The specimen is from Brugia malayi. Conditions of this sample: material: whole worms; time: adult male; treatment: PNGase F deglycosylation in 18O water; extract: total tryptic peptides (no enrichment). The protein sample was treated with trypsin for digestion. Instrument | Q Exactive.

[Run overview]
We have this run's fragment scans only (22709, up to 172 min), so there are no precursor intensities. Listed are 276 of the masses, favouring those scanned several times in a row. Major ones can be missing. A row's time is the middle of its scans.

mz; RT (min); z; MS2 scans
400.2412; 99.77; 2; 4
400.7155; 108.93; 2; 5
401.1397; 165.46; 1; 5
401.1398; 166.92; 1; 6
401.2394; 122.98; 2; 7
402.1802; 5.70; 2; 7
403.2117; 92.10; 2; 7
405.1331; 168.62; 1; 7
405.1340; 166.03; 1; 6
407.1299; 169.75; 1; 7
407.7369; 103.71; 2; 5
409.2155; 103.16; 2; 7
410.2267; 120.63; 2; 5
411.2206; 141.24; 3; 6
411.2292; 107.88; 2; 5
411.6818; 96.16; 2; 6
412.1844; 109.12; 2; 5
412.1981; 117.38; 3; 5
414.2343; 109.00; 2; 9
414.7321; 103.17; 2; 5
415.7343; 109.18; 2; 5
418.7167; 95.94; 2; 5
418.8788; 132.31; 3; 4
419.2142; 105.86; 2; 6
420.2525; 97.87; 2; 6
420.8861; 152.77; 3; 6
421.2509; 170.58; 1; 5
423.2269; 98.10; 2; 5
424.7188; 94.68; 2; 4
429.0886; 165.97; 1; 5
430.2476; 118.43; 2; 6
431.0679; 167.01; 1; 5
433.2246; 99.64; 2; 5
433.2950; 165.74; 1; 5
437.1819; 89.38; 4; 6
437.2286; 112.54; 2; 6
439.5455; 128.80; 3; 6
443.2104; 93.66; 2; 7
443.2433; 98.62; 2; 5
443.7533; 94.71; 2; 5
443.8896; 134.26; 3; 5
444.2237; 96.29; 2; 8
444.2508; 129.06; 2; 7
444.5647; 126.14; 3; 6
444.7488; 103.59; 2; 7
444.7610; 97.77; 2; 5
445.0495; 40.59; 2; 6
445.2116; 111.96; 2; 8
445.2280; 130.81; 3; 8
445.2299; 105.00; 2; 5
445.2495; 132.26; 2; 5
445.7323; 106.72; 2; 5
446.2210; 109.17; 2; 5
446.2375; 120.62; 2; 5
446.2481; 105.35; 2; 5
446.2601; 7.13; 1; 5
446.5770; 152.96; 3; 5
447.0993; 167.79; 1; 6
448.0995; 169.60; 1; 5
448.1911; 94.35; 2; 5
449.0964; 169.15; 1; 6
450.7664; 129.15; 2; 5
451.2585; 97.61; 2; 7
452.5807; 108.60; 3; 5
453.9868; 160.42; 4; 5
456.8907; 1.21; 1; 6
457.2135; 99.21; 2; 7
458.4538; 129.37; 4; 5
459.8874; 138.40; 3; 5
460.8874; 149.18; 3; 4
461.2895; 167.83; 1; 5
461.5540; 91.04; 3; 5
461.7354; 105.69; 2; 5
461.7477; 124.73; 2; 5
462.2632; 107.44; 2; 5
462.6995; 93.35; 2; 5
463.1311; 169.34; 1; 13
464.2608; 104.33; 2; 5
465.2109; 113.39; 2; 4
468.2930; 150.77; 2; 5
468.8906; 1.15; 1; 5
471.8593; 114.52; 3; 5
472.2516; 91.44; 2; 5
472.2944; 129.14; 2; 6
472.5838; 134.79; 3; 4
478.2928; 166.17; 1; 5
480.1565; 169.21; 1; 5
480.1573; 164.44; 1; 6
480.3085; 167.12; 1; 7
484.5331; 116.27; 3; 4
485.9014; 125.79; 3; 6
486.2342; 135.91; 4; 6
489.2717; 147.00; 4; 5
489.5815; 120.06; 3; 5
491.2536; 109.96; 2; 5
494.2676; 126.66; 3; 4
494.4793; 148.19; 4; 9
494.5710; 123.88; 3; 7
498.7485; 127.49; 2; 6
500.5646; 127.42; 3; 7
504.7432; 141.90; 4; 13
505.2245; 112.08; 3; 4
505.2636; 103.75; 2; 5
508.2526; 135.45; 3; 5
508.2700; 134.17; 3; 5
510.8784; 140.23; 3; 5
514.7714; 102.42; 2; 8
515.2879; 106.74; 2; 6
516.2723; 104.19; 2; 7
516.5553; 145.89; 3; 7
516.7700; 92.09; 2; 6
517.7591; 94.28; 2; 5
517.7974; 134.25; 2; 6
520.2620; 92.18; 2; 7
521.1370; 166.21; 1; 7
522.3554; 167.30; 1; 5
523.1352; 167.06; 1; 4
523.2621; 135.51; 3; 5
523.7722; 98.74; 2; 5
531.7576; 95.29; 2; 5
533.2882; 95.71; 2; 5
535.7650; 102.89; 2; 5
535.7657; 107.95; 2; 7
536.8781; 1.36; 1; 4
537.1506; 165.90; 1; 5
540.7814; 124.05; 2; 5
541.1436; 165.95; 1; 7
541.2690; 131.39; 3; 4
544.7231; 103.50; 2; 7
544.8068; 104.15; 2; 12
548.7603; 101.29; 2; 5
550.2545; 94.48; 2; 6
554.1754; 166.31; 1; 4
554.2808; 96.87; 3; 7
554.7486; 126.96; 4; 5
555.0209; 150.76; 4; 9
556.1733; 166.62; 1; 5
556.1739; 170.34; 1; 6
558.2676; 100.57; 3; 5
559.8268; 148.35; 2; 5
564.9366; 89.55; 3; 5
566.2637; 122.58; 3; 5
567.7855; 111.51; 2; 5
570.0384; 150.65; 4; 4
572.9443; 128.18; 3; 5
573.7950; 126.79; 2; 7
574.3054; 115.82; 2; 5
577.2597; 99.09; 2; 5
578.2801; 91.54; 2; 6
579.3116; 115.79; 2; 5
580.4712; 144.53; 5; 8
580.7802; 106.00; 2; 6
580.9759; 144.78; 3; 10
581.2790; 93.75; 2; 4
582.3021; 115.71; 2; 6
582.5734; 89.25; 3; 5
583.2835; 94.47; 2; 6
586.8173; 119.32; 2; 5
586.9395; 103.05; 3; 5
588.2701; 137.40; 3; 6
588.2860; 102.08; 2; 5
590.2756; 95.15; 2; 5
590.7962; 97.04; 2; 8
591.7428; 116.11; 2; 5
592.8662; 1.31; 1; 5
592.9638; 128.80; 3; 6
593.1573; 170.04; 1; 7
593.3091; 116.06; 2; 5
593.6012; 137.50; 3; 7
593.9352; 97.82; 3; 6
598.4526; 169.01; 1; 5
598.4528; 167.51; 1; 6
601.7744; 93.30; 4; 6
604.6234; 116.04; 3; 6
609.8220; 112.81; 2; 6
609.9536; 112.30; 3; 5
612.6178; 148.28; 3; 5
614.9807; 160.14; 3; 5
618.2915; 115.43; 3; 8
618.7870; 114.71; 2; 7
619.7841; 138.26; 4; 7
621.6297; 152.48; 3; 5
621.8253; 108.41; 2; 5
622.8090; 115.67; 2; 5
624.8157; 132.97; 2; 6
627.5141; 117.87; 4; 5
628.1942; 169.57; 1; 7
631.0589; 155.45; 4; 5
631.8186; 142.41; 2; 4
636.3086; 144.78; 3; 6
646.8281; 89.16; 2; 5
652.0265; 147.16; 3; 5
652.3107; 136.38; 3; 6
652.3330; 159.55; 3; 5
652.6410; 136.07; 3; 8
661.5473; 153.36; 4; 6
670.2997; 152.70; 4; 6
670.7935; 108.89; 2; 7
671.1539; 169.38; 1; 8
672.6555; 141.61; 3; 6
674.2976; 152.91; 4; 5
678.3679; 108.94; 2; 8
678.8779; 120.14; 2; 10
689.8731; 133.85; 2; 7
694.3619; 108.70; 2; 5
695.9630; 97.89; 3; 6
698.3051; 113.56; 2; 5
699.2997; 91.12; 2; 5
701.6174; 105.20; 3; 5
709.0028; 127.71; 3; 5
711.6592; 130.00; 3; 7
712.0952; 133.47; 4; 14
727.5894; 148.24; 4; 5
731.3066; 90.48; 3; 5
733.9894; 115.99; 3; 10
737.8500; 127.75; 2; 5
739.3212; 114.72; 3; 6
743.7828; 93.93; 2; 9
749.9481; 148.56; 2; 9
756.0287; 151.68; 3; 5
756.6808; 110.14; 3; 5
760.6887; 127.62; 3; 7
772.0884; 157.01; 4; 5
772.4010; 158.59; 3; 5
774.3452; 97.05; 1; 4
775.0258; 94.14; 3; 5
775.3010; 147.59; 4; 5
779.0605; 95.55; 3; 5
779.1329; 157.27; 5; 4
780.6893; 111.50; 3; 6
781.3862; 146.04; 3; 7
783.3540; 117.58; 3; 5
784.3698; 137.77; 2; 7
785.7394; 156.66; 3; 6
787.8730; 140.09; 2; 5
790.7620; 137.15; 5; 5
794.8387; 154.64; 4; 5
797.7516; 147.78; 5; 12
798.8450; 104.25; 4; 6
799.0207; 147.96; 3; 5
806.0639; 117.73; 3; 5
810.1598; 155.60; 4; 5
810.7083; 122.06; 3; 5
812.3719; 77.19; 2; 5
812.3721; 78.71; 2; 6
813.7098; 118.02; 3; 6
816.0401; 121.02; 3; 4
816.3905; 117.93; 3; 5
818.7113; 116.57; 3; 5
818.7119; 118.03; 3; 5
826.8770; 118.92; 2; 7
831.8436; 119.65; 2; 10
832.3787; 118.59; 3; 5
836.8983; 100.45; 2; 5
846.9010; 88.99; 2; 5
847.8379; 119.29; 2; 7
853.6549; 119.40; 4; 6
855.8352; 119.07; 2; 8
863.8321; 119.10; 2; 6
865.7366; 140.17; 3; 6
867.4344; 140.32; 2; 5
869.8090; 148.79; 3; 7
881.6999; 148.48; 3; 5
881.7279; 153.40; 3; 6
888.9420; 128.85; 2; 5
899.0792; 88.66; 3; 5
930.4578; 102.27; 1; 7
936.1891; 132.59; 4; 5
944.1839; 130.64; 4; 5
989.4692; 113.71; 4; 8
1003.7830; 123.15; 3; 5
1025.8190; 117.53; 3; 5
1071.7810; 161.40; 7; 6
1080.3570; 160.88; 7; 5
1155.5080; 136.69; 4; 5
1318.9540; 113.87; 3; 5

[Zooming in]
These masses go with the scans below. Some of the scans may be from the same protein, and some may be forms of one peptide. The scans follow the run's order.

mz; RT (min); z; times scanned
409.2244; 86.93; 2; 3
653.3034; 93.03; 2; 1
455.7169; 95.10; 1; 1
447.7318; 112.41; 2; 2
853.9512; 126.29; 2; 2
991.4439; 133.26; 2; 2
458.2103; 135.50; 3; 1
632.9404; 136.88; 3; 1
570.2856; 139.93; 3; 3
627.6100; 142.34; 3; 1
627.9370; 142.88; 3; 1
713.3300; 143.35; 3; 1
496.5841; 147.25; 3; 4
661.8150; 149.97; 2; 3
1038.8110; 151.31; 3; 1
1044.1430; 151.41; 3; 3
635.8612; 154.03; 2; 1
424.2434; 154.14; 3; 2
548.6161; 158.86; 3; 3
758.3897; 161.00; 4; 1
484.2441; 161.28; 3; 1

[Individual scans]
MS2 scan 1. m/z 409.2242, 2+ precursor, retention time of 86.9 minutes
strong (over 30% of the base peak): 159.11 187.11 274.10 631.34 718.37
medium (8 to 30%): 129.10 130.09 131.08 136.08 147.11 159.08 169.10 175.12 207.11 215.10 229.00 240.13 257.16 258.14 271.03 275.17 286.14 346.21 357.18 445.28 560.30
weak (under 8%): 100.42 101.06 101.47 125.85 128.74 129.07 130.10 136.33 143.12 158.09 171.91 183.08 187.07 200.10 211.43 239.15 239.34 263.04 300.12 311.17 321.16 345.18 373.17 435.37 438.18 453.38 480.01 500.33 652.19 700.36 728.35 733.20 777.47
Identified fragments: 147.11 is y1, 275.17 is y2, 346.21 is y3, 445.28 is y4, 560.30 is y5, 631.34 is y6, 718.37 is y7, 187.11 is b2, 258.14 is b3, 373.17 is b4, 129.10 is y1-H2O, 130.09 is y1-NH3, 257.16 is y2-H2O, 700.36 is y7-H2O, 169.10 is b2-H2O, 240.13 is b3-H2O, 159.11 is a2, 345.18 is a4, 131.08 is internal-SA-CO, 159.08 is internal-SA, 187.07 is internal-AD, 200.10 is internal-AQ, 215.10 is internal-DV, 274.10 is internal-SAD, 286.14 is internal-ADV, 357.18 is internal-ADVA
ID: VSADVAQK
P(correct): 99%
Protein: Triosephosphate isomerase (bma-tpi-1, A0A0J9YA50)

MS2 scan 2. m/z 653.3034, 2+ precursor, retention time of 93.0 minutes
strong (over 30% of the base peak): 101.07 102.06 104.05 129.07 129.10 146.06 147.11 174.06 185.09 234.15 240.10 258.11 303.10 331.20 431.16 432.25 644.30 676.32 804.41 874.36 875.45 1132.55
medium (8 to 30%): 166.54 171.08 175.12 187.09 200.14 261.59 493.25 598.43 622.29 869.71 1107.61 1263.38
Identified fragments: 147.11 is y1, 234.15 is y2, 331.20 is y3, 432.25 is y4, 676.32 is y6, 804.41 is y7, 875.45 is y8, 1132.55 is y10, 174.06 is b1, 303.10 is b2, 431.16 is b3, 874.36 is b7, 129.10 is y1-H2O, 493.25 is y9-H2O++, 146.06 is a1, 644.30 is precursor-H2O++, 185.09 is internal-PS, 200.14 is internal-AK, 240.10 is internal-EQ-H2O, 258.11 is internal-EQ, 101.07 is immonium Q, 102.06 is immonium E, 104.05 is immonium M
ID: [+42.0106]-MEQAKEDTPSK
P(correct): 99%
Protein: Major antigen, putative (Bma-lfi-1.1, A0A4E9FCT2)

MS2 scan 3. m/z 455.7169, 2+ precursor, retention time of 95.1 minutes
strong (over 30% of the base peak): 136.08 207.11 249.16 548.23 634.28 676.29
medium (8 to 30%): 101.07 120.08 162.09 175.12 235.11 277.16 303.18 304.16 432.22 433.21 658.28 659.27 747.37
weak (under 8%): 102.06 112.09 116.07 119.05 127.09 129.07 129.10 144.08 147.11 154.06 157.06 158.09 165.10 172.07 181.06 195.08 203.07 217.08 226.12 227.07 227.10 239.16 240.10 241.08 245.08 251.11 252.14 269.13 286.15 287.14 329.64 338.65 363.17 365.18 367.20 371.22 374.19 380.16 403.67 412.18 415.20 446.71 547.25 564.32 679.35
Identified fragments: 175.12 is y1, 303.18 is y2, 432.22 is y3, 547.25 is y4, 634.28 is y5, 747.37 is y6, 374.19 is y6++, 277.16 is b2, 158.09 is y1-NH3, 286.15 is y2-NH3, 415.20 is y3-NH3, 365.18 is y6-H2O++, 249.16 is a2, 446.71 is precursor-H2O++, 203.07 is internal-SD, 217.08 is internal-DE-CO, 227.07 is internal-DE-H2O, 245.08 is internal-DE, 101.07 is immonium Q, 102.06 is immonium E, 112.09 is immonium R-NH3, 136.08 is immonium Y
ID: YLSDEQR
P(correct): 99%
Protein: Major antigen, putative (Bma-lfi-1.1, A0A4E9FCT2)
Likely also present: SFQDEER, 2+, precursor 455.70. Ions: 235.11 is b2, 304.16 is y2, 363.17 is b3, 433.21 is y3, 548.23 is y4, 676.29 is y5

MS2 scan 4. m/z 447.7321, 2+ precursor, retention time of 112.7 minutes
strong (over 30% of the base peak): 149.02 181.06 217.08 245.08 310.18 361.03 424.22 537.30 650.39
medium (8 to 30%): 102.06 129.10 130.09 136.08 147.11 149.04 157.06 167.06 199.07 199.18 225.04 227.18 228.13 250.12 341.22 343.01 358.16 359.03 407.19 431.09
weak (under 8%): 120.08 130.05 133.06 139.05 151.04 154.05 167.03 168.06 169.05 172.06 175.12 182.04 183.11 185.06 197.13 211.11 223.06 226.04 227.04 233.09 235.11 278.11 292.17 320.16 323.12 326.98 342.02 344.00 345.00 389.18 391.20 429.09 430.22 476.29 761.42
Identified fragments: 147.11 is y1, 310.18 is y2, 424.22 is y3, 537.30 is y4, 650.39 is y5, 245.08 is b2, 358.16 is b3, 129.10 is y1-H2O, 130.09 is y1-NH3, 292.17 is y2-H2O, 407.19 is y3-NH3, 761.42 is y6-H2O, 217.08 is a2, 199.18 is internal-LI-CO, 227.18 is internal-LI, 228.13 is internal-IN, 250.12 is internal-NY-CO, 278.11 is internal-NY, 341.22 is internal-LIN, 391.20 is internal-INY, 102.06 is immonium E, 136.08 is immonium Y
ID: DELINYK
P(correct): 99%
Protein: Major antigen, putative (Bma-lfi-1.1, A0A4E9FCT2)

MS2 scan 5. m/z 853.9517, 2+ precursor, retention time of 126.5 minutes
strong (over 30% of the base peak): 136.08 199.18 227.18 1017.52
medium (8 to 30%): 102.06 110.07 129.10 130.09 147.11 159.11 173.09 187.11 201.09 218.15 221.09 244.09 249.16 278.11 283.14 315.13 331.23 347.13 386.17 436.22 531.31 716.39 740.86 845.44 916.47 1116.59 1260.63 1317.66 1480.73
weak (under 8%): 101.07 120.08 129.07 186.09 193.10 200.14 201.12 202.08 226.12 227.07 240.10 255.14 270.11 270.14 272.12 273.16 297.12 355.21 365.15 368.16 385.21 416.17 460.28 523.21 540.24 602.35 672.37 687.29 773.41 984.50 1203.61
Identified fragments: 147.11 is y1, 218.15 is y2, 331.23 is y3, 460.28 is y4, 531.31 is y5, 602.35 is y6, 716.39 is y7, 845.44 is y8, 916.47 is y9, 1017.52 is y10, 1116.59 is y11, 1203.61 is y12, 1260.63 is y13, 1317.66 is y14, 1480.73 is y15, 740.86 is y15++, 227.18 is b2, 129.10 is y1-H2O, 130.09 is y1-NH3, 200.14 is y2-H2O, 201.12 is y2-NH3, 672.37 is b7-H2O, 773.41 is b8-H2O, 199.18 is a2, 159.11 is internal-SV-CO, 173.09 is internal-TA, 186.09 is internal-NA, 187.11 is internal-SV, 193.10 is internal-YG-CO, 201.09 is internal-AE, 202.08 is internal-GGS, 221.09 is internal-YG, 244.09 is internal-EN, 272.12 is internal-AAE, 278.11 is internal-YGG, 297.12 is internal-AEN-H2O, 315.13 is internal-AEN, 365.15 is internal-YGGS, 385.21 is internal-AAEL, 386.17 is internal-AENA, 416.17 is internal-TAEN, 102.06 is immonium E, 136.08 is immonium Y
ID: ILYGGSVTAENAAELAK
P(correct): 99%
Protein: Triosephosphate isomerase (bma-tpi-1, A0A0J9YA50)

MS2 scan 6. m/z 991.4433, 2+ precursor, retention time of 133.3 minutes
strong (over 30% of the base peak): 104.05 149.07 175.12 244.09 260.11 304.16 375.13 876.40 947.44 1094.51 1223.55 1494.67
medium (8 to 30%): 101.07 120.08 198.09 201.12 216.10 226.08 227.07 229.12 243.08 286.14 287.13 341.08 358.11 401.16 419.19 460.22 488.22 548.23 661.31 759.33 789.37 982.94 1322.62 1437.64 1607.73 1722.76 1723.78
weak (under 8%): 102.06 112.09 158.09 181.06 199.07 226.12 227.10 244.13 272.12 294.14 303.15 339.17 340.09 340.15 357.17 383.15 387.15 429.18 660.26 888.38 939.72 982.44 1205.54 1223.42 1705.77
Identified fragments: 175.12 is y1, 304.16 is y2, 419.19 is y3, 548.23 is y4, 661.31 is y5, 789.37 is y6, 876.40 is y7, 947.44 is y8, 1094.51 is y9, 1223.55 is y10, 1322.62 is y11, 1437.64 is y12, 1494.67 is y13, 260.11 is b2, 375.13 is b3, 488.22 is b4, 660.26 is b6, 759.33 is b7, 888.38 is b8, 158.09 is y1-NH3, 287.13 is y2-NH3, 1205.54 is y10-H2O, 243.08 is b2-NH3, 358.11 is b3-NH3, 460.22 is a4, 982.44 is precursor-H2O++, 982.94 is precursor-NH3++, 198.09 is internal-SQ-H2O, 201.12 is internal-DI-CO, 216.10 is internal-SQ, 229.12 is internal-DI, 244.09 is internal-QD, 272.12 is internal-GDV, 286.14 is internal-DIG, 357.17 is internal-QDI, 401.16 is internal-DIGD, 101.07 is immonium Q, 102.06 is immonium E, 104.05 is immonium M, 112.09 is immonium R-NH3, 120.08 is immonium F
ID: MQDIGDVEFASQLEDER
P(correct): 99%
Protein: Major antigen, putative (Bma-lfi-1.1, A0A4E9FCT2)

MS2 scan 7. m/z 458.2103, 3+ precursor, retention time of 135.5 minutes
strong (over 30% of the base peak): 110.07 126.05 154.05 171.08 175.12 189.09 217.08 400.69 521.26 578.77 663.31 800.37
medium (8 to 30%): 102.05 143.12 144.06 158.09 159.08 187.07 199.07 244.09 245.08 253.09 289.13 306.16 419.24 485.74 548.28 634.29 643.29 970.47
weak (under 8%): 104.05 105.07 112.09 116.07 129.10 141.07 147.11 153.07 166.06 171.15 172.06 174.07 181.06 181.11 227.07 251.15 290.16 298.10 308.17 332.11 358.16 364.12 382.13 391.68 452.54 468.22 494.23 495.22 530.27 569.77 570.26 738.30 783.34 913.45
Identified fragments: 175.12 is y1, 306.16 is y2, 419.24 is y3, 548.28 is y4, 663.31 is y5, 800.37 is y6, 400.69 is y6++, 913.45 is y7, 970.47 is y8, 485.74 is y8++, 521.26 is y9++, 578.77 is y10++, 643.29 is y11++, 217.08 is b2, 332.11 is b3, 158.09 is y1-NH3, 289.13 is y2-NH3, 530.27 is y4-H2O, 783.34 is y6-NH3, 391.68 is y6-H2O++, 569.77 is y10-H2O++, 570.26 is y10-NH3++, 634.29 is y11-H2O++, 199.07 is b2-H2O, 189.09 is a2, 159.08 is internal-DA-CO, 187.07 is internal-DA, 227.07 is internal-ED-H2O, 244.09 is internal-DAG, 245.08 is internal-ED, 251.15 is internal-LH, 253.09 is internal-HD, 308.17 is internal-GLH, 358.16 is internal-DEL, 364.12 is internal-HDE-H2O, 382.13 is internal-HDE, 495.22 is internal-LHDE, 102.05 is immonium E, 104.05 is immonium M, 110.07 is immonium H, 112.09 is immonium R-NH3
ID: SEDAGLHDELMR
P(correct): 99%
Protein: Major antigen, putative (Bma-lfi-1.1, A0A4E9FCT2)

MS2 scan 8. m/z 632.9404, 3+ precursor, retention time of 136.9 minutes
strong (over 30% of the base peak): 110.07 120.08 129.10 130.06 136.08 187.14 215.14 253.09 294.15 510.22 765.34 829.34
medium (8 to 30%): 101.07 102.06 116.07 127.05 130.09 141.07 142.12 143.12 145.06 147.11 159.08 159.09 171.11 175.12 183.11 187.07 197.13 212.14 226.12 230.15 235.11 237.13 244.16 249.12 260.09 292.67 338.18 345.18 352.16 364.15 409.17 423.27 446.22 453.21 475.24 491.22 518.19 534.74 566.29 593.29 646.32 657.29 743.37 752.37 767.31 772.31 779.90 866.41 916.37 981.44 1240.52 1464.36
Identified fragments: 147.11 is y1, 294.15 is y2, 409.17 is y3, 510.22 is y4, 657.29 is y5, 772.31 is y6, 829.34 is y7, 916.37 is y8, 215.14 is b2, 566.29 is b5, 752.37 is b6, 866.41 is b7, 981.44 is b8, 491.22 is b8++, 534.74 is b9++, 1240.52 is b11, 129.10 is y1-H2O, 130.09 is y1-NH3, 230.15 is y2-CH4SO, 345.18 is y3-CH4SO, 446.22 is y4-CH4SO, 593.29 is y5-CH4SO, 765.34 is y7-CH4SO, 197.13 is b2-H2O, 187.14 is a2, 127.05 is internal-SG-H2O, 145.06 is internal-SG, 237.13 is internal-VH, 249.12 is internal-FT, 253.09 is internal-HD, 260.09 is internal-DSG, 338.18 is internal-TVH, 352.16 is internal-VHD, 364.15 is internal-DFT, 453.21 is internal-TVHD, 110.07 is immonium H, 120.08 is immonium F, 159.09 is immonium W
ID: LTVHDWNDSGDFTDM[+15.9949]K
P(correct): 99%
Protein: Major antigen, putative (Bma-lfi-1.1, A0A4E9FCT2)

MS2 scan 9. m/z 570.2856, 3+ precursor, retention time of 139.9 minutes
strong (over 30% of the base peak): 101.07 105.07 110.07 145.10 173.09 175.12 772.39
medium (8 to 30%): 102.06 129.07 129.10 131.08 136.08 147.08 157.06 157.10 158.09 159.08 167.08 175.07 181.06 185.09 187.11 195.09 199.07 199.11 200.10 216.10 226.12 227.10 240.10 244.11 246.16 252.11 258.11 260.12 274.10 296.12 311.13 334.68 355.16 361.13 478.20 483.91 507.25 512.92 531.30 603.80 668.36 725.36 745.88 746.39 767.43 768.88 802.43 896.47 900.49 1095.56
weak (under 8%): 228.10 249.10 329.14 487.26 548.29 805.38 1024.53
Identified fragments: 175.12 is y1, 531.30 is y4, 668.36 is y5, 334.68 is y5++, 767.43 is y6, 896.47 is y7, 1024.53 is y8, 1095.56 is y9, 548.29 is y9++, 725.36 is y12++, 483.91 is y12+++, 768.88 is y13++, 512.92 is y13+++, 173.09 is b2, 260.12 is b3, 158.09 is y1-NH3, 603.80 is y10-NH3++, 145.10 is a2, 311.13 is internal-EQA-H2O, 329.14 is internal-EQA, 355.16 is internal-PEQ, 101.07 is immonium Q, 102.06 is immonium E, 110.07 is immonium H
ID: TASPEQAQEVHGWIR
P(correct): 99%
Protein: Triosephosphate isomerase (bma-tpi-1, A0A0J9YA50)

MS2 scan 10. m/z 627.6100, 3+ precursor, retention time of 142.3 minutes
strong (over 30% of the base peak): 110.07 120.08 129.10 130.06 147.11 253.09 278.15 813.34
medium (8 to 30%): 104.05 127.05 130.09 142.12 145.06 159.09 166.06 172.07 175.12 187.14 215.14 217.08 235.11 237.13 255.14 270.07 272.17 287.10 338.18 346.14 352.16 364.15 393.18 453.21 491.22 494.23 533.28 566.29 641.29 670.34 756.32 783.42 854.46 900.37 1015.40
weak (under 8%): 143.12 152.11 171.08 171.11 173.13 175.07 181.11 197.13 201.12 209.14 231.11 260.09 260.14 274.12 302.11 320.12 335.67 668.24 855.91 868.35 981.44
Compared with scan 8, the neutral mass is about 15.99 Da lighter. The peaks in common include that scan's b2, b5, b8, b8++ and y1. Shifted by that mass: that scan's y2 to 278.15, y3 to 393.18, y4 to 494.23, y5 to 641.29, y6 to 756.32.
Identified fragments: 147.11 is y1, 278.15 is y2, 393.18 is y3, 494.23 is y4, 641.29 is y5, 756.32 is y6, 813.34 is y7, 900.37 is y8, 1015.40 is y9, 215.14 is b2, 566.29 is b5, 981.44 is b8, 491.22 is b8++, 129.10 is y1-H2O, 130.09 is y1-NH3, 260.14 is y2-H2O, 197.13 is b2-H2O, 187.14 is a2, 127.05 is internal-SG-H2O, 145.06 is internal-SG, 173.13 is internal-TV-CO, 201.12 is internal-TV, 209.14 is internal-VH-CO, 217.08 is internal-TD, 237.13 is internal-VH, 253.09 is internal-HD, 260.09 is internal-DSG, 274.12 is internal-DW-CO, 302.11 is internal-DW, 320.12 is internal-GDF, 338.18 is internal-TVH, 346.14 is internal-DFT-H2O, 352.16 is internal-VHD, 364.15 is internal-DFT, 453.21 is internal-TVHD, 104.05 is immonium M, 110.07 is immonium H, 120.08 is immonium F, 159.09 is immonium W
ID: LTVHDWNDSGDFTDMK
P(correct): 99%
Protein: Major antigen, putative (Bma-lfi-1.1, A0A4E9FCT2)

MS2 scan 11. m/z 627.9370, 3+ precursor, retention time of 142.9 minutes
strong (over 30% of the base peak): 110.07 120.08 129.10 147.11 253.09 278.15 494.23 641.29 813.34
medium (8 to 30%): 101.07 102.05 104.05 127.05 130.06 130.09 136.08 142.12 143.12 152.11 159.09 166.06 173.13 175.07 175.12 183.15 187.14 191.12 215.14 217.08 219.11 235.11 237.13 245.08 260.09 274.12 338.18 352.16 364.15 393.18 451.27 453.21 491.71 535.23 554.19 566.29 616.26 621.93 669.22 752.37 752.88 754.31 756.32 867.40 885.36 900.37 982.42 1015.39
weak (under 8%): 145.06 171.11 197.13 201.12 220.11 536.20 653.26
Relative to scan 10, this peptide measures about 0.98 Da heavier. Shared peaks include scan 10's y2, y3, y4, y5, y6, y7, y8 and y9. Moved by the same mass, divided by the ion's charge: scan 10's b8 to 982.42, b8++ to 491.71.
Identified fragments: 147.11 is y1, 278.15 is y2, 393.18 is y3, 494.23 is y4, 641.29 is y5, 756.32 is y6, 813.34 is y7, 900.37 is y8, 1015.39 is y9, 215.14 is b2, 451.27 is b4, 566.29 is b5, 752.37 is b6, 867.40 is b7, 982.42 is b8, 491.71 is b8++, 535.23 is b9++, 129.10 is y1-H2O, 130.09 is y1-NH3, 197.13 is b2-H2O, 187.14 is a2, 621.93 is precursor-H2O+++, 127.05 is internal-SG-H2O, 145.06 is internal-SG, 173.13 is internal-TV-CO, 201.12 is internal-TV, 217.08 is internal-TD, 237.13 is internal-VH, 253.09 is internal-HD, 260.09 is internal-DSG, 338.18 is internal-TVH, 352.16 is internal-VHD, 364.15 is internal-DFT, 453.21 is internal-TVHD, 554.19 is internal-HDWN[+0.9840], 104.05 is immonium M, 110.07 is immonium H, 120.08 is immonium F, 159.09 is immonium W
ID: LTVHDWN[+0.9840]DSGDFTDMK
P(correct): 99%
Protein: Major antigen, putative (Bma-lfi-1.1, A0A4E9FCT2)

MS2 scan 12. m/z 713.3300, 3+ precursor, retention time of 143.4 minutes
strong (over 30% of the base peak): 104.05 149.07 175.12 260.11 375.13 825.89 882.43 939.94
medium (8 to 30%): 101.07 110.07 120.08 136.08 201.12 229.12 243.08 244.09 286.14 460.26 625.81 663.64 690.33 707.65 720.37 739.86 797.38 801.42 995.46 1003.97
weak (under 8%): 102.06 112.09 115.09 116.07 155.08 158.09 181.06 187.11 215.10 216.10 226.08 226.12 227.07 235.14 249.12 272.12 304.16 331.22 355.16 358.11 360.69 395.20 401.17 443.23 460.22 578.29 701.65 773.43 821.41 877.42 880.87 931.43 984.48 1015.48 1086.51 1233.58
Against scan 6, this peptide measures about 156.10 Da heavier. Recurring here: scan 6's b2, b3 and y1. Moved by the same mass: scan 6's y2 to 460.26 (y3 here).
Identified fragments: 175.12 is y1, 331.22 is y2, 460.26 is y3, 625.81 is y10++, 690.33 is y11++, 739.86 is y12++, 797.38 is y13++, 825.89 is y14++, 882.43 is y15++, 939.94 is y16++, 1003.97 is y17++, 260.11 is b2, 375.13 is b3, 158.09 is y1-NH3, 443.23 is y3-NH3, 1015.48 is y8-NH3, 1086.51 is y9-NH3, 1233.58 is y10-NH3, 931.43 is y16-NH3++, 995.46 is y17-NH3++, 243.08 is b2-NH3, 358.11 is b3-NH3, 707.65 is precursor-NH3+++, 187.11 is internal-DV-CO, 201.12 is internal-DI-CO, 215.10 is internal-DV, 216.10 is internal-SQ, 229.12 is internal-DI, 244.09 is internal-QD, 272.12 is internal-GDV, 286.14 is internal-DIG, 401.17 is internal-DIGD, 101.07 is immonium Q, 102.06 is immonium E, 104.05 is immonium M, 112.09 is immonium R-NH3, 120.08 is immonium F
ID: MQDIGDVEFASQLEDERR
P(correct): 99%
Protein: Major antigen, putative (Bma-lfi-1.1, A0A4E9FCT2)

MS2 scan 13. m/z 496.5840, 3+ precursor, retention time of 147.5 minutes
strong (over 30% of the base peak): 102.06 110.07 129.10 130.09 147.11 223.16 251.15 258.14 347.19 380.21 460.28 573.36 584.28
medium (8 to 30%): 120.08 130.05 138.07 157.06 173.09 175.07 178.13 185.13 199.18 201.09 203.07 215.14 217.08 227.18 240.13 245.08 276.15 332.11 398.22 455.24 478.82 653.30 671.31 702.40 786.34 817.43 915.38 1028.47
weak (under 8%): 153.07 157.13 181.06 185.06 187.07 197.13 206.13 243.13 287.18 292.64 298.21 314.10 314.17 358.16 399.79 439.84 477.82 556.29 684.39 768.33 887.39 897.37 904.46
Identified fragments: 147.11 is y1, 276.15 is y2, 347.19 is y3, 460.28 is y4, 573.36 is y5, 287.18 is y5++, 702.40 is y6, 817.43 is y7, 904.46 is y8, 251.15 is b2, 398.22 is b3, 455.24 is b4, 584.28 is b5, 292.64 is b5++, 671.31 is b6, 786.34 is b7, 915.38 is b8, 1028.47 is b9, 129.10 is y1-H2O, 130.09 is y1-NH3, 258.14 is y2-H2O, 684.39 is y6-H2O, 380.21 is b3-H2O, 653.30 is b6-H2O, 768.33 is b7-H2O, 897.37 is b8-H2O, 223.16 is a2, 556.29 is a5, 887.39 is a8, 157.13 is internal-IA-CO, 173.09 is internal-AE-CO, 175.07 is internal-SD-CO, 185.06 is internal-SD-H2O, 185.13 is internal-IA, 187.07 is internal-GE, 199.18 is internal-LI-CO, 201.09 is internal-AE, 203.07 is internal-SD, 215.14 is internal-EL-CO, 217.08 is internal-ES, 227.18 is internal-LI, 243.13 is internal-EL, 245.08 is internal-DE, 298.21 is internal-LIA, 314.10 is internal-ESD-H2O, 314.17 is internal-IAE, 332.11 is internal-ESD, 358.16 is internal-DEL, 102.06 is immonium E, 110.07 is immonium H, 120.08 is immonium F
ID: HIFGESDELIAEK
P(correct): 99%
Protein: Triosephosphate isomerase (bma-tpi-1, A0A0J9YA50)

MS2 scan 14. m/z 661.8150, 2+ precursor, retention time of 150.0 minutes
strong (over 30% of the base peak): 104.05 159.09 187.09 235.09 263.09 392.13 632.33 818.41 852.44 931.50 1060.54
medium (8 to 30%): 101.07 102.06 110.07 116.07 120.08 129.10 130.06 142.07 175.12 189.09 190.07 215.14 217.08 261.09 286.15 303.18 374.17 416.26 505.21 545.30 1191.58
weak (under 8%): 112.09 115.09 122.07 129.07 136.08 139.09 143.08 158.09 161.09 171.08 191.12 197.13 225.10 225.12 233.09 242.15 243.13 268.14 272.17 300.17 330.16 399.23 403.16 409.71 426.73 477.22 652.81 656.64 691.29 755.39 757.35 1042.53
Identified fragments: 175.12 is y1, 303.18 is y2, 416.26 is y3, 545.30 is y4, 632.33 is y5, 818.41 is y6, 409.71 is y6++, 931.50 is y7, 1060.54 is y8, 1191.58 is y9, 263.09 is b2, 392.13 is b3, 505.21 is b4, 691.29 is b5, 158.09 is y1-NH3, 286.15 is y2-NH3, 399.23 is y3-NH3, 1042.53 is y8-H2O, 235.09 is a2, 477.22 is a4, 652.81 is precursor-H2O++, 189.09 is internal-SE-CO, 215.14 is internal-EL-CO, 217.08 is internal-SE, 225.12 is internal-EL-H2O, 233.09 is internal-ME-CO, 242.15 is internal-LQ, 243.13 is internal-EL, 261.09 is internal-ME, 272.17 is internal-LW-CO, 300.17 is internal-LW, 330.16 is internal-SEL, 374.17 is internal-MEL, 403.16 is internal-WSE, 101.07 is immonium Q, 102.06 is immonium E, 104.05 is immonium M, 112.09 is immonium R-NH3, 159.09 is immonium W
ID: MMELWSELQR
P(correct): 99%
Protein: Major antigen, putative (Bma-lfi-1.1, A0A4E9FCT2)

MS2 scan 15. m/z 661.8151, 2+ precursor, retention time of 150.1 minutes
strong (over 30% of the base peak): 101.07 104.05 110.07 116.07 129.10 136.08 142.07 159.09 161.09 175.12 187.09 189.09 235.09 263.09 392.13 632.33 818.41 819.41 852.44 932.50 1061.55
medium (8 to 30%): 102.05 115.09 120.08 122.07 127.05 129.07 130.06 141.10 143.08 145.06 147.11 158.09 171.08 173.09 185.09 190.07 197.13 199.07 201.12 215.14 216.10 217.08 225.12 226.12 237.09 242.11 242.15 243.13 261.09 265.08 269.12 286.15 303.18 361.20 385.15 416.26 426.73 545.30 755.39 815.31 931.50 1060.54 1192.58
Same precursor as scan 14 and at about the same time. Shared peaks include scan 14's y1, y2, y3, y4, y5, y6, y7 and y8.
Identified fragments: 175.12 is y1, 303.18 is y2, 416.26 is y3, 545.30 is y4, 632.33 is y5, 818.41 is y6, 931.50 is y7, 1060.54 is y8, 263.09 is b2, 392.13 is b3, 158.09 is y1-NH3, 286.15 is y2-NH3, 235.09 is a2, 101.07 is immonium Q, 102.05 is immonium E, 104.05 is immonium M, 159.09 is immonium W
ID: MMELWSELQR
P(correct): 99%
Protein: Major antigen, putative (Bma-lfi-1.1, A0A4E9FCT2)

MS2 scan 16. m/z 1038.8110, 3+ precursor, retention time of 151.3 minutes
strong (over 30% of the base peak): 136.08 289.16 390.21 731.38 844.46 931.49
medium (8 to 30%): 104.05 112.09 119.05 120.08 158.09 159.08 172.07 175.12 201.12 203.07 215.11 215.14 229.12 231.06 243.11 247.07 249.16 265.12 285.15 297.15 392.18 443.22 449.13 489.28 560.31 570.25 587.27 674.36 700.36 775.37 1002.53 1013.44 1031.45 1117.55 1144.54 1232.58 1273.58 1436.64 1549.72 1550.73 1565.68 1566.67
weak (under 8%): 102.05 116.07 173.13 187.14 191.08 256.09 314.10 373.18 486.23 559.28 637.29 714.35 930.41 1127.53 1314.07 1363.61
Identified fragments: 175.12 is y1, 289.16 is y3, 390.21 is y4, 489.28 is y5, 560.31 is y6, 674.36 is y7, 731.38 is y8, 844.46 is y9, 931.49 is y10, 1002.53 is y11, 1117.55 is y12, 559.28 is y12++, 1232.58 is y13, 1363.61 is y14, 1565.68 is y16, 215.14 is b2, 587.27 is b7, 700.36 is b8, 930.41 is b10, 1031.45 is b11, 1144.54 is b12, 1273.58 is b13, 1436.64 is b14, 1549.72 is b15, 158.09 is y1-NH3, 215.11 is y2-NH3, 373.18 is y4-NH3, 714.35 is y8-NH3, 570.25 is b7-NH3, 1013.44 is b11-H2O, 1127.53 is b12-NH3, 187.14 is a2, 159.08 is internal-TG, 172.07 is internal-GN, 173.13 is internal-SL-CO, 201.12 is internal-SL, 203.07 is internal-DS, 229.12 is internal-ID, 231.06 is internal-DD, 243.11 is internal-GNA, 247.07 is internal-MD, 285.15 is internal-GNI, 392.18 is internal-YID, 449.13 is internal-DSMD, 102.05 is immonium E, 104.05 is immonium M, 112.09 is immonium R-NH3, 136.08 is immonium Y, 1550.73 is b15 13C
ID: ITGSGGNIDDTIEYIDSMDDASLGNAVTGGR
P(correct): 99%
Protein: Major antigen, putative (Bma-lfi-1.1, A0A4E9FCT2)

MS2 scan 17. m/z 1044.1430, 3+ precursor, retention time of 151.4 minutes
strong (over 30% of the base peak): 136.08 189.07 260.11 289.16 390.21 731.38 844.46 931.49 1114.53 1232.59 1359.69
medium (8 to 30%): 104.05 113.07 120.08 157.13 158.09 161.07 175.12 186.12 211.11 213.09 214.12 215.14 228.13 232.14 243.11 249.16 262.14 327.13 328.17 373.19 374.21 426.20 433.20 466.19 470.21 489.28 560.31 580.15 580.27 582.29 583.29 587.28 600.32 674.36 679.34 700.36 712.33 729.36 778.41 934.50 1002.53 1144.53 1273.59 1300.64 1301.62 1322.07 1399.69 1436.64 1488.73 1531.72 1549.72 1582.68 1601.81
Relative to scan 16, the neutral mass is about 16.00 Da heavier. Recurring here: that scan's y5, y6, y7, y8, y9, y10, y11 and y13.
Identified fragments: 175.12 is y1, 232.14 is y2, 289.16 is y3, 390.21 is y4, 489.28 is y5, 560.31 is y6, 674.36 is y7, 731.38 is y8, 844.46 is y9, 931.49 is y10, 1002.53 is y11, 1232.59 is y13, 215.14 is b2, 587.28 is b7, 700.36 is b8, 1273.59 is b13, 1436.64 is b14, 1549.72 is b15, 158.09 is y1-NH3, 1531.72 is b15-H2O, 228.13 is internal-NI, 243.11 is internal-GNA, 104.05 is immonium M, 136.08 is immonium Y
ID: ITGSGGNIDDTIEYIDSM[+15.9949]DDASLGNAVTGGR
P(correct): 99%
Protein: Major antigen, putative (Bma-lfi-1.1, A0A4E9FCT2)
Likely also present: GMALNLEPDNVGVVVFGNDK, 2+, precursor 1044.53. Ions: 189.07 is b2, 260.11 is b3, 262.14 is y2, 373.19 is b4, 433.20 is y4, 580.27 is y5, 600.32 is b6, 679.34 is y6, 729.36 is b7, 778.41 is y7, 934.50 is y9, 1359.69 is y13, 1488.73 is y14, 1601.81 is y15

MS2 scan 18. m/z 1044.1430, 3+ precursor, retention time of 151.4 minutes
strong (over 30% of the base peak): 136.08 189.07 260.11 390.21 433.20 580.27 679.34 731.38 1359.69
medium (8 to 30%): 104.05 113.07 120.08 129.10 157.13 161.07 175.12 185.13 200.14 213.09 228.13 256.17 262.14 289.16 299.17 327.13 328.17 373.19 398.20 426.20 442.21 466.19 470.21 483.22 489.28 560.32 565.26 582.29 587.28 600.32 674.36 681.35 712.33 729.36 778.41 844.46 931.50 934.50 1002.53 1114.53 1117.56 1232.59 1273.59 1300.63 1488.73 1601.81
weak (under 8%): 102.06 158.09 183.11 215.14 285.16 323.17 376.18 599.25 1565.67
Same precursor as scan 17 and at about the same time. Recurring here: scan 17's y5, y6, y7, y8, y9, y10, y11 and y13.
Identified fragments: 175.12 is y1, 289.16 is y3, 390.21 is y4, 489.28 is y5, 560.32 is y6, 674.36 is y7, 731.38 is y8, 844.46 is y9, 931.50 is y10, 1002.53 is y11, 1117.56 is y12, 1232.59 is y13, 215.14 is b2, 587.28 is b7, 1273.59 is b13, 158.09 is y1-NH3, 398.20 is b5-H2O, 285.16 is internal-GNI, 102.06 is immonium E, 104.05 is immonium M, 136.08 is immonium Y
ID: ITGSGGNIDDTIEYIDSM[+15.9949]DDASLGNAVTGGR
P(correct): 99%
Protein: Major antigen, putative (Bma-lfi-1.1, A0A4E9FCT2)
Likely also present: GMALNLEPDNVGVVVFGNDK, 2+, precursor 1044.53. Ions: 189.07 is b2, 260.11 is b3, 262.14 is y2, 373.19 is b4, 376.18 is y3, 433.20 is y4, 580.27 is y5, 600.32 is b6, 679.34 is y6, 729.36 is b7, 778.41 is y7, 934.50 is y9, 1359.69 is y13, 1488.73 is y14, 1601.81 is y15

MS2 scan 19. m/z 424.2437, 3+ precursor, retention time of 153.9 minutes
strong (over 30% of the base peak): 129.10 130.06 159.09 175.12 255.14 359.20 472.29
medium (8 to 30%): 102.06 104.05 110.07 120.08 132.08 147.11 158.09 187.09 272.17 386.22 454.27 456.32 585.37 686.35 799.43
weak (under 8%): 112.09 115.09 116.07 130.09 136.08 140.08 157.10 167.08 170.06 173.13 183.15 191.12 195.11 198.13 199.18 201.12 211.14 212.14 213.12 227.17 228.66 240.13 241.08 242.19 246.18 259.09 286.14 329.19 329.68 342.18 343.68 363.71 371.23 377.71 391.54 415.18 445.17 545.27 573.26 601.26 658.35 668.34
Identified fragments: 175.12 is y1, 272.17 is y2, 359.20 is y3, 472.29 is y4, 585.37 is y5, 242.19 is b2, 371.23 is b3, 686.35 is b5, 343.68 is b5++, 799.43 is b6, 158.09 is y1-NH3, 255.14 is y2-NH3, 342.18 is y3-NH3, 454.27 is y4-H2O, 668.34 is b5-H2O, 658.35 is a5, 173.13 is internal-LS-CO, 199.18 is internal-LL-CO, 201.12 is internal-LS, 227.17 is internal-LL, 241.08 is internal-EE-H2O, 259.09 is internal-EE, 445.17 is internal-EEW, 573.26 is internal-KEEW, 102.06 is immonium E, 112.09 is immonium R-NH3, 159.09 is immonium W
ID: LKEEWLLSPR
P(correct): 98%
Protein: Major antigen, putative (Bma-lfi-1.1, A0A4E9FCT2)

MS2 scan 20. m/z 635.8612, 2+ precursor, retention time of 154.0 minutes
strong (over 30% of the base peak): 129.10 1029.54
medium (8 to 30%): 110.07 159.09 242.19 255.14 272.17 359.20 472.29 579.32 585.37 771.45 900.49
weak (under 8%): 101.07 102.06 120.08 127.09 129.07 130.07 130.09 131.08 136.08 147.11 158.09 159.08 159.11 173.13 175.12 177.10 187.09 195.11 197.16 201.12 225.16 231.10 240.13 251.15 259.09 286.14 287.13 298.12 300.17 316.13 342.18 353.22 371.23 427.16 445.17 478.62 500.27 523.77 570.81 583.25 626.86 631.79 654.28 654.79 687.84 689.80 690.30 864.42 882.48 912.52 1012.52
The same neutral mass as scan 19, at another charge and at about the same time. Shared peaks include scan 19's b2, b3, y1, y2, y3, y4 and y5.
Identified fragments: 175.12 is y1, 272.17 is y2, 359.20 is y3, 472.29 is y4, 585.37 is y5, 771.45 is y6, 900.49 is y7, 1029.54 is y8, 579.32 is y9++, 242.19 is b2, 371.23 is b3, 500.27 is b4, 912.52 is b7, 158.09 is y1-NH3, 255.14 is y2-NH3, 342.18 is y3-NH3, 882.48 is y7-H2O, 570.81 is y9-NH3++, 225.16 is b2-NH3, 353.22 is b3-H2O, 626.86 is precursor-H2O++, 173.13 is internal-LS-CO, 201.12 is internal-LS, 231.10 is internal-EE-CO, 259.09 is internal-EE, 298.12 is internal-EW-H2O, 300.17 is internal-WL, 316.13 is internal-EW, 427.16 is internal-EEW-H2O, 445.17 is internal-EEW, 102.06 is immonium E, 159.09 is immonium W
ID: LKEEWLLSPR
P(correct): 99%
Protein: Major antigen, putative (Bma-lfi-1.1, A0A4E9FCT2)

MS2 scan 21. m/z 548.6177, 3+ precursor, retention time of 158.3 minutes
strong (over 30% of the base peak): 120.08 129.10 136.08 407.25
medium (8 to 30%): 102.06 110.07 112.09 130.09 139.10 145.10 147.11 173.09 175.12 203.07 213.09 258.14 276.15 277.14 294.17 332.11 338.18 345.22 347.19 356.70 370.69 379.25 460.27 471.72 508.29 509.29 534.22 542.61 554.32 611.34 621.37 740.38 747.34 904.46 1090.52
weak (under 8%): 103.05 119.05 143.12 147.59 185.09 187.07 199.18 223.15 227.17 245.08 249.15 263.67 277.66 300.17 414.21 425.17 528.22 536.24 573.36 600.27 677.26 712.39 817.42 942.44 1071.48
Relative to scan 13, this peptide measures about 156.10 Da heavier. The peaks in common include that scan's y1, y2, y3, y4, y5, y7 and y8. Shifted by that mass, divided by the ion's charge: scan 13's b2 to 407.25 (b3 here), b3 to 554.32 (b4 here), b4 to 611.34 (b5 here), b5 to 740.38 (b6 here), b5++ to 370.69 (b6++ here).
Identified fragments: 147.11 is y1, 276.15 is y2, 347.19 is y3, 460.27 is y4, 573.36 is y5, 817.42 is y7, 904.46 is y8, 1090.52 is y10, 294.17 is b2, 147.59 is b2++, 407.25 is b3, 554.32 is b4, 277.66 is b4++, 611.34 is b5, 740.38 is b6, 370.69 is b6++, 414.21 is b7++, 942.44 is b8, 471.72 is b8++, 1071.48 is b9, 536.24 is b9++, 129.10 is y1-H2O, 130.09 is y1-NH3, 258.14 is y2-H2O, 277.14 is b2-NH3, 379.25 is a3, 712.39 is a6, 542.61 is precursor-H2O+++, 187.07 is internal-GE, 199.18 is internal-LI-CO, 203.07 is internal-SD, 227.17 is internal-LI, 245.08 is internal-DE, 332.11 is internal-ESD, 102.06 is immonium E, 110.07 is immonium H, 112.09 is immonium R-NH3, 120.08 is immonium F
ID: RHIFGESDELIAEK
P(correct): 99%
Protein: Triosephosphate isomerase (bma-tpi-1, A0A0J9YA50)

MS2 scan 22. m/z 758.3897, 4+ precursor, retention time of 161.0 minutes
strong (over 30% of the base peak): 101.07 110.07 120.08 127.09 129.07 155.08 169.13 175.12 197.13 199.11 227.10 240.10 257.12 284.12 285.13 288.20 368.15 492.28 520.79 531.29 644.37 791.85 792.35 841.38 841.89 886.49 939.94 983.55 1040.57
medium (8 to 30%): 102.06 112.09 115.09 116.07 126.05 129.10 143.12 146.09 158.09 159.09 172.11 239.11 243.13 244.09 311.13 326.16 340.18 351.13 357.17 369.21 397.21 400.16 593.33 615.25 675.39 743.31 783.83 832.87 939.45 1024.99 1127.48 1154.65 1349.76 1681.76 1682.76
Identified fragments: 175.12 is y1, 288.20 is y2, 531.29 is y4, 644.37 is y5, 886.49 is y7, 983.55 is y8, 492.28 is y8++, 1040.57 is y9, 520.79 is y9++, 675.39 is y12++, 285.13 is b2, 400.16 is b3, 615.25 is b5, 743.31 is b6, 1127.48 is b9, 791.85 is b13++, 1681.76 is b14, 841.38 is b14++, 939.45 is b16++, 158.09 is y1-NH3, 832.87 is b14-NH3++, 127.09 is internal-GP-CO, 155.08 is internal-GP, 169.13 is internal-VP-CO, 197.13 is internal-VP, 199.11 is internal-PE-CO, 227.10 is internal-PE, 243.13 is internal-EL, 244.09 is internal-NE, 257.12 is internal-QQ, 284.12 is internal-GPE, 340.18 is internal-PEL, 357.17 is internal-INE, 397.21 is internal-IGPE, 101.07 is immonium Q, 102.06 is immonium E, 110.07 is immonium H, 112.09 is immonium R-NH3, 120.08 is immonium F, 792.35 is b13++ 13C, 841.89 is b14++ 13C, 939.94 is b16++ 13C, 1682.76 is b14 13C
ID: FHDSQQQQQQQQAVPVIGPELINELR
P(correct): 99%
Protein: Major antigen, putative (Bma-lfi-1.1, A0A4E9FCT2)

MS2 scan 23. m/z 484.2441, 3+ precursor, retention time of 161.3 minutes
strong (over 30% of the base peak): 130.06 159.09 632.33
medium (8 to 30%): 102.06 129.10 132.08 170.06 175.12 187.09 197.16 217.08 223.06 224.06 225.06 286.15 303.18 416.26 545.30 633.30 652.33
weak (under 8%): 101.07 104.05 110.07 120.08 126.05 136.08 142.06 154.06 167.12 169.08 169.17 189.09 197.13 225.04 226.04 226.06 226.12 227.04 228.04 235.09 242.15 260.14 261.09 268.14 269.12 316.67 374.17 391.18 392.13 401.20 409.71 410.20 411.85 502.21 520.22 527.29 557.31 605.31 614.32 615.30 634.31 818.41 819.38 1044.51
Against scan 15, this peptide measures about 128.09 Da heavier. The peaks in common include that scan's y1, y2, y3, y4, y5 and y6. Moved by the same mass: scan 15's b2 to 391.18 (b3 here), b3 to 520.22 (b4 here).
Identified fragments: 175.12 is y1, 303.18 is y2, 416.26 is y3, 545.30 is y4, 632.33 is y5, 316.67 is y5++, 818.41 is y6, 409.71 is y6++, 260.14 is b2, 391.18 is b3, 520.22 is b4, 819.38 is b6, 410.20 is b6++, 286.15 is y2-NH3, 527.29 is y4-H2O, 614.32 is y5-H2O, 502.21 is b4-H2O, 615.30 is b5-H2O, 189.09 is internal-SE-CO, 217.08 is internal-SE, 242.15 is internal-LQ, 261.09 is internal-ME, 374.17 is internal-MEL, 392.13 is internal-MME, 101.07 is immonium Q, 102.06 is immonium E, 104.05 is immonium M, 159.09 is immonium W
ID: KMMELWSELQR
P(correct): 99%
Protein: Major antigen, putative (Bma-lfi-1.1, A0A4E9FCT2)

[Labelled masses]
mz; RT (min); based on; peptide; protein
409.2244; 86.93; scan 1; VSADVAQK; bma-tpi-1
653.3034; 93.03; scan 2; [+42.0106]-MEQAKEDTPSK; Bma-lfi-1.1
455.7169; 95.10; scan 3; YLSDEQR; Bma-lfi-1.1
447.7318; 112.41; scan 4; DELINYK; Bma-lfi-1.1
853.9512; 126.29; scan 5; ILYGGSVTAENAAELAK; bma-tpi-1
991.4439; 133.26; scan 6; MQDIGDVEFASQLEDER; Bma-lfi-1.1
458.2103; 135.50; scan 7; SEDAGLHDELMR; Bma-lfi-1.1
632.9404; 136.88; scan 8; LTVHDWNDSGDFTDM[+15.9949]K; Bma-lfi-1.1
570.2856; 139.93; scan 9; TASPEQAQEVHGWIR; bma-tpi-1
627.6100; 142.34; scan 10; LTVHDWNDSGDFTDMK; Bma-lfi-1.1
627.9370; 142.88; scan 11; LTVHDWN[+0.9840]DSGDFTDMK; Bma-lfi-1.1
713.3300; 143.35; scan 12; MQDIGDVEFASQLEDERR; Bma-lfi-1.1
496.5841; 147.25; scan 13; HIFGESDELIAEK; bma-tpi-1
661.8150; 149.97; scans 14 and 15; MMELWSELQR; Bma-lfi-1.1
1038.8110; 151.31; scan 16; ITGSGGNIDDTIEYIDSMDDASLGNAVTGGR; Bma-lfi-1.1
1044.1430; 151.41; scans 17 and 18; ITGSGGNIDDTIEYIDSM[+15.9949]DDASLGNAVTGGR; Bma-lfi-1.1
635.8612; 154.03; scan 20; LKEEWLLSPR; Bma-lfi-1.1
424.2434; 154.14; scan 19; LKEEWLLSPR; Bma-lfi-1.1
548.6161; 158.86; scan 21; RHIFGESDELIAEK; bma-tpi-1
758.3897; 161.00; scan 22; FHDSQQQQQQQQAVPVIGPELINELR; Bma-lfi-1.1
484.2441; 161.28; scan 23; KMMELWSELQR; Bma-lfi-1.1

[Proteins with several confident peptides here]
- Scans 1, 5, 9, 13 and 21: 5 peptides of Triosephosphate isomerase (bma-tpi-1, A0A0J9YA50). These scans cover residues 98-111, 174-188, 195-202 and 205-221 of its 247 residues.
- Scans 2, 3, 4, 6, 7, 8, 10, 11, 12, 14, 15, 16, 17, 18, 19, 20, 22 and 23: 12 peptides of Major antigen, putative (Bma-lfi-1.1, A0A4E9FCT2). These scans cover residues 1-11, 26-56, 64-70, 108-133, 136-153, 204-221, 292-317 and 321-332 of its 2029 residues.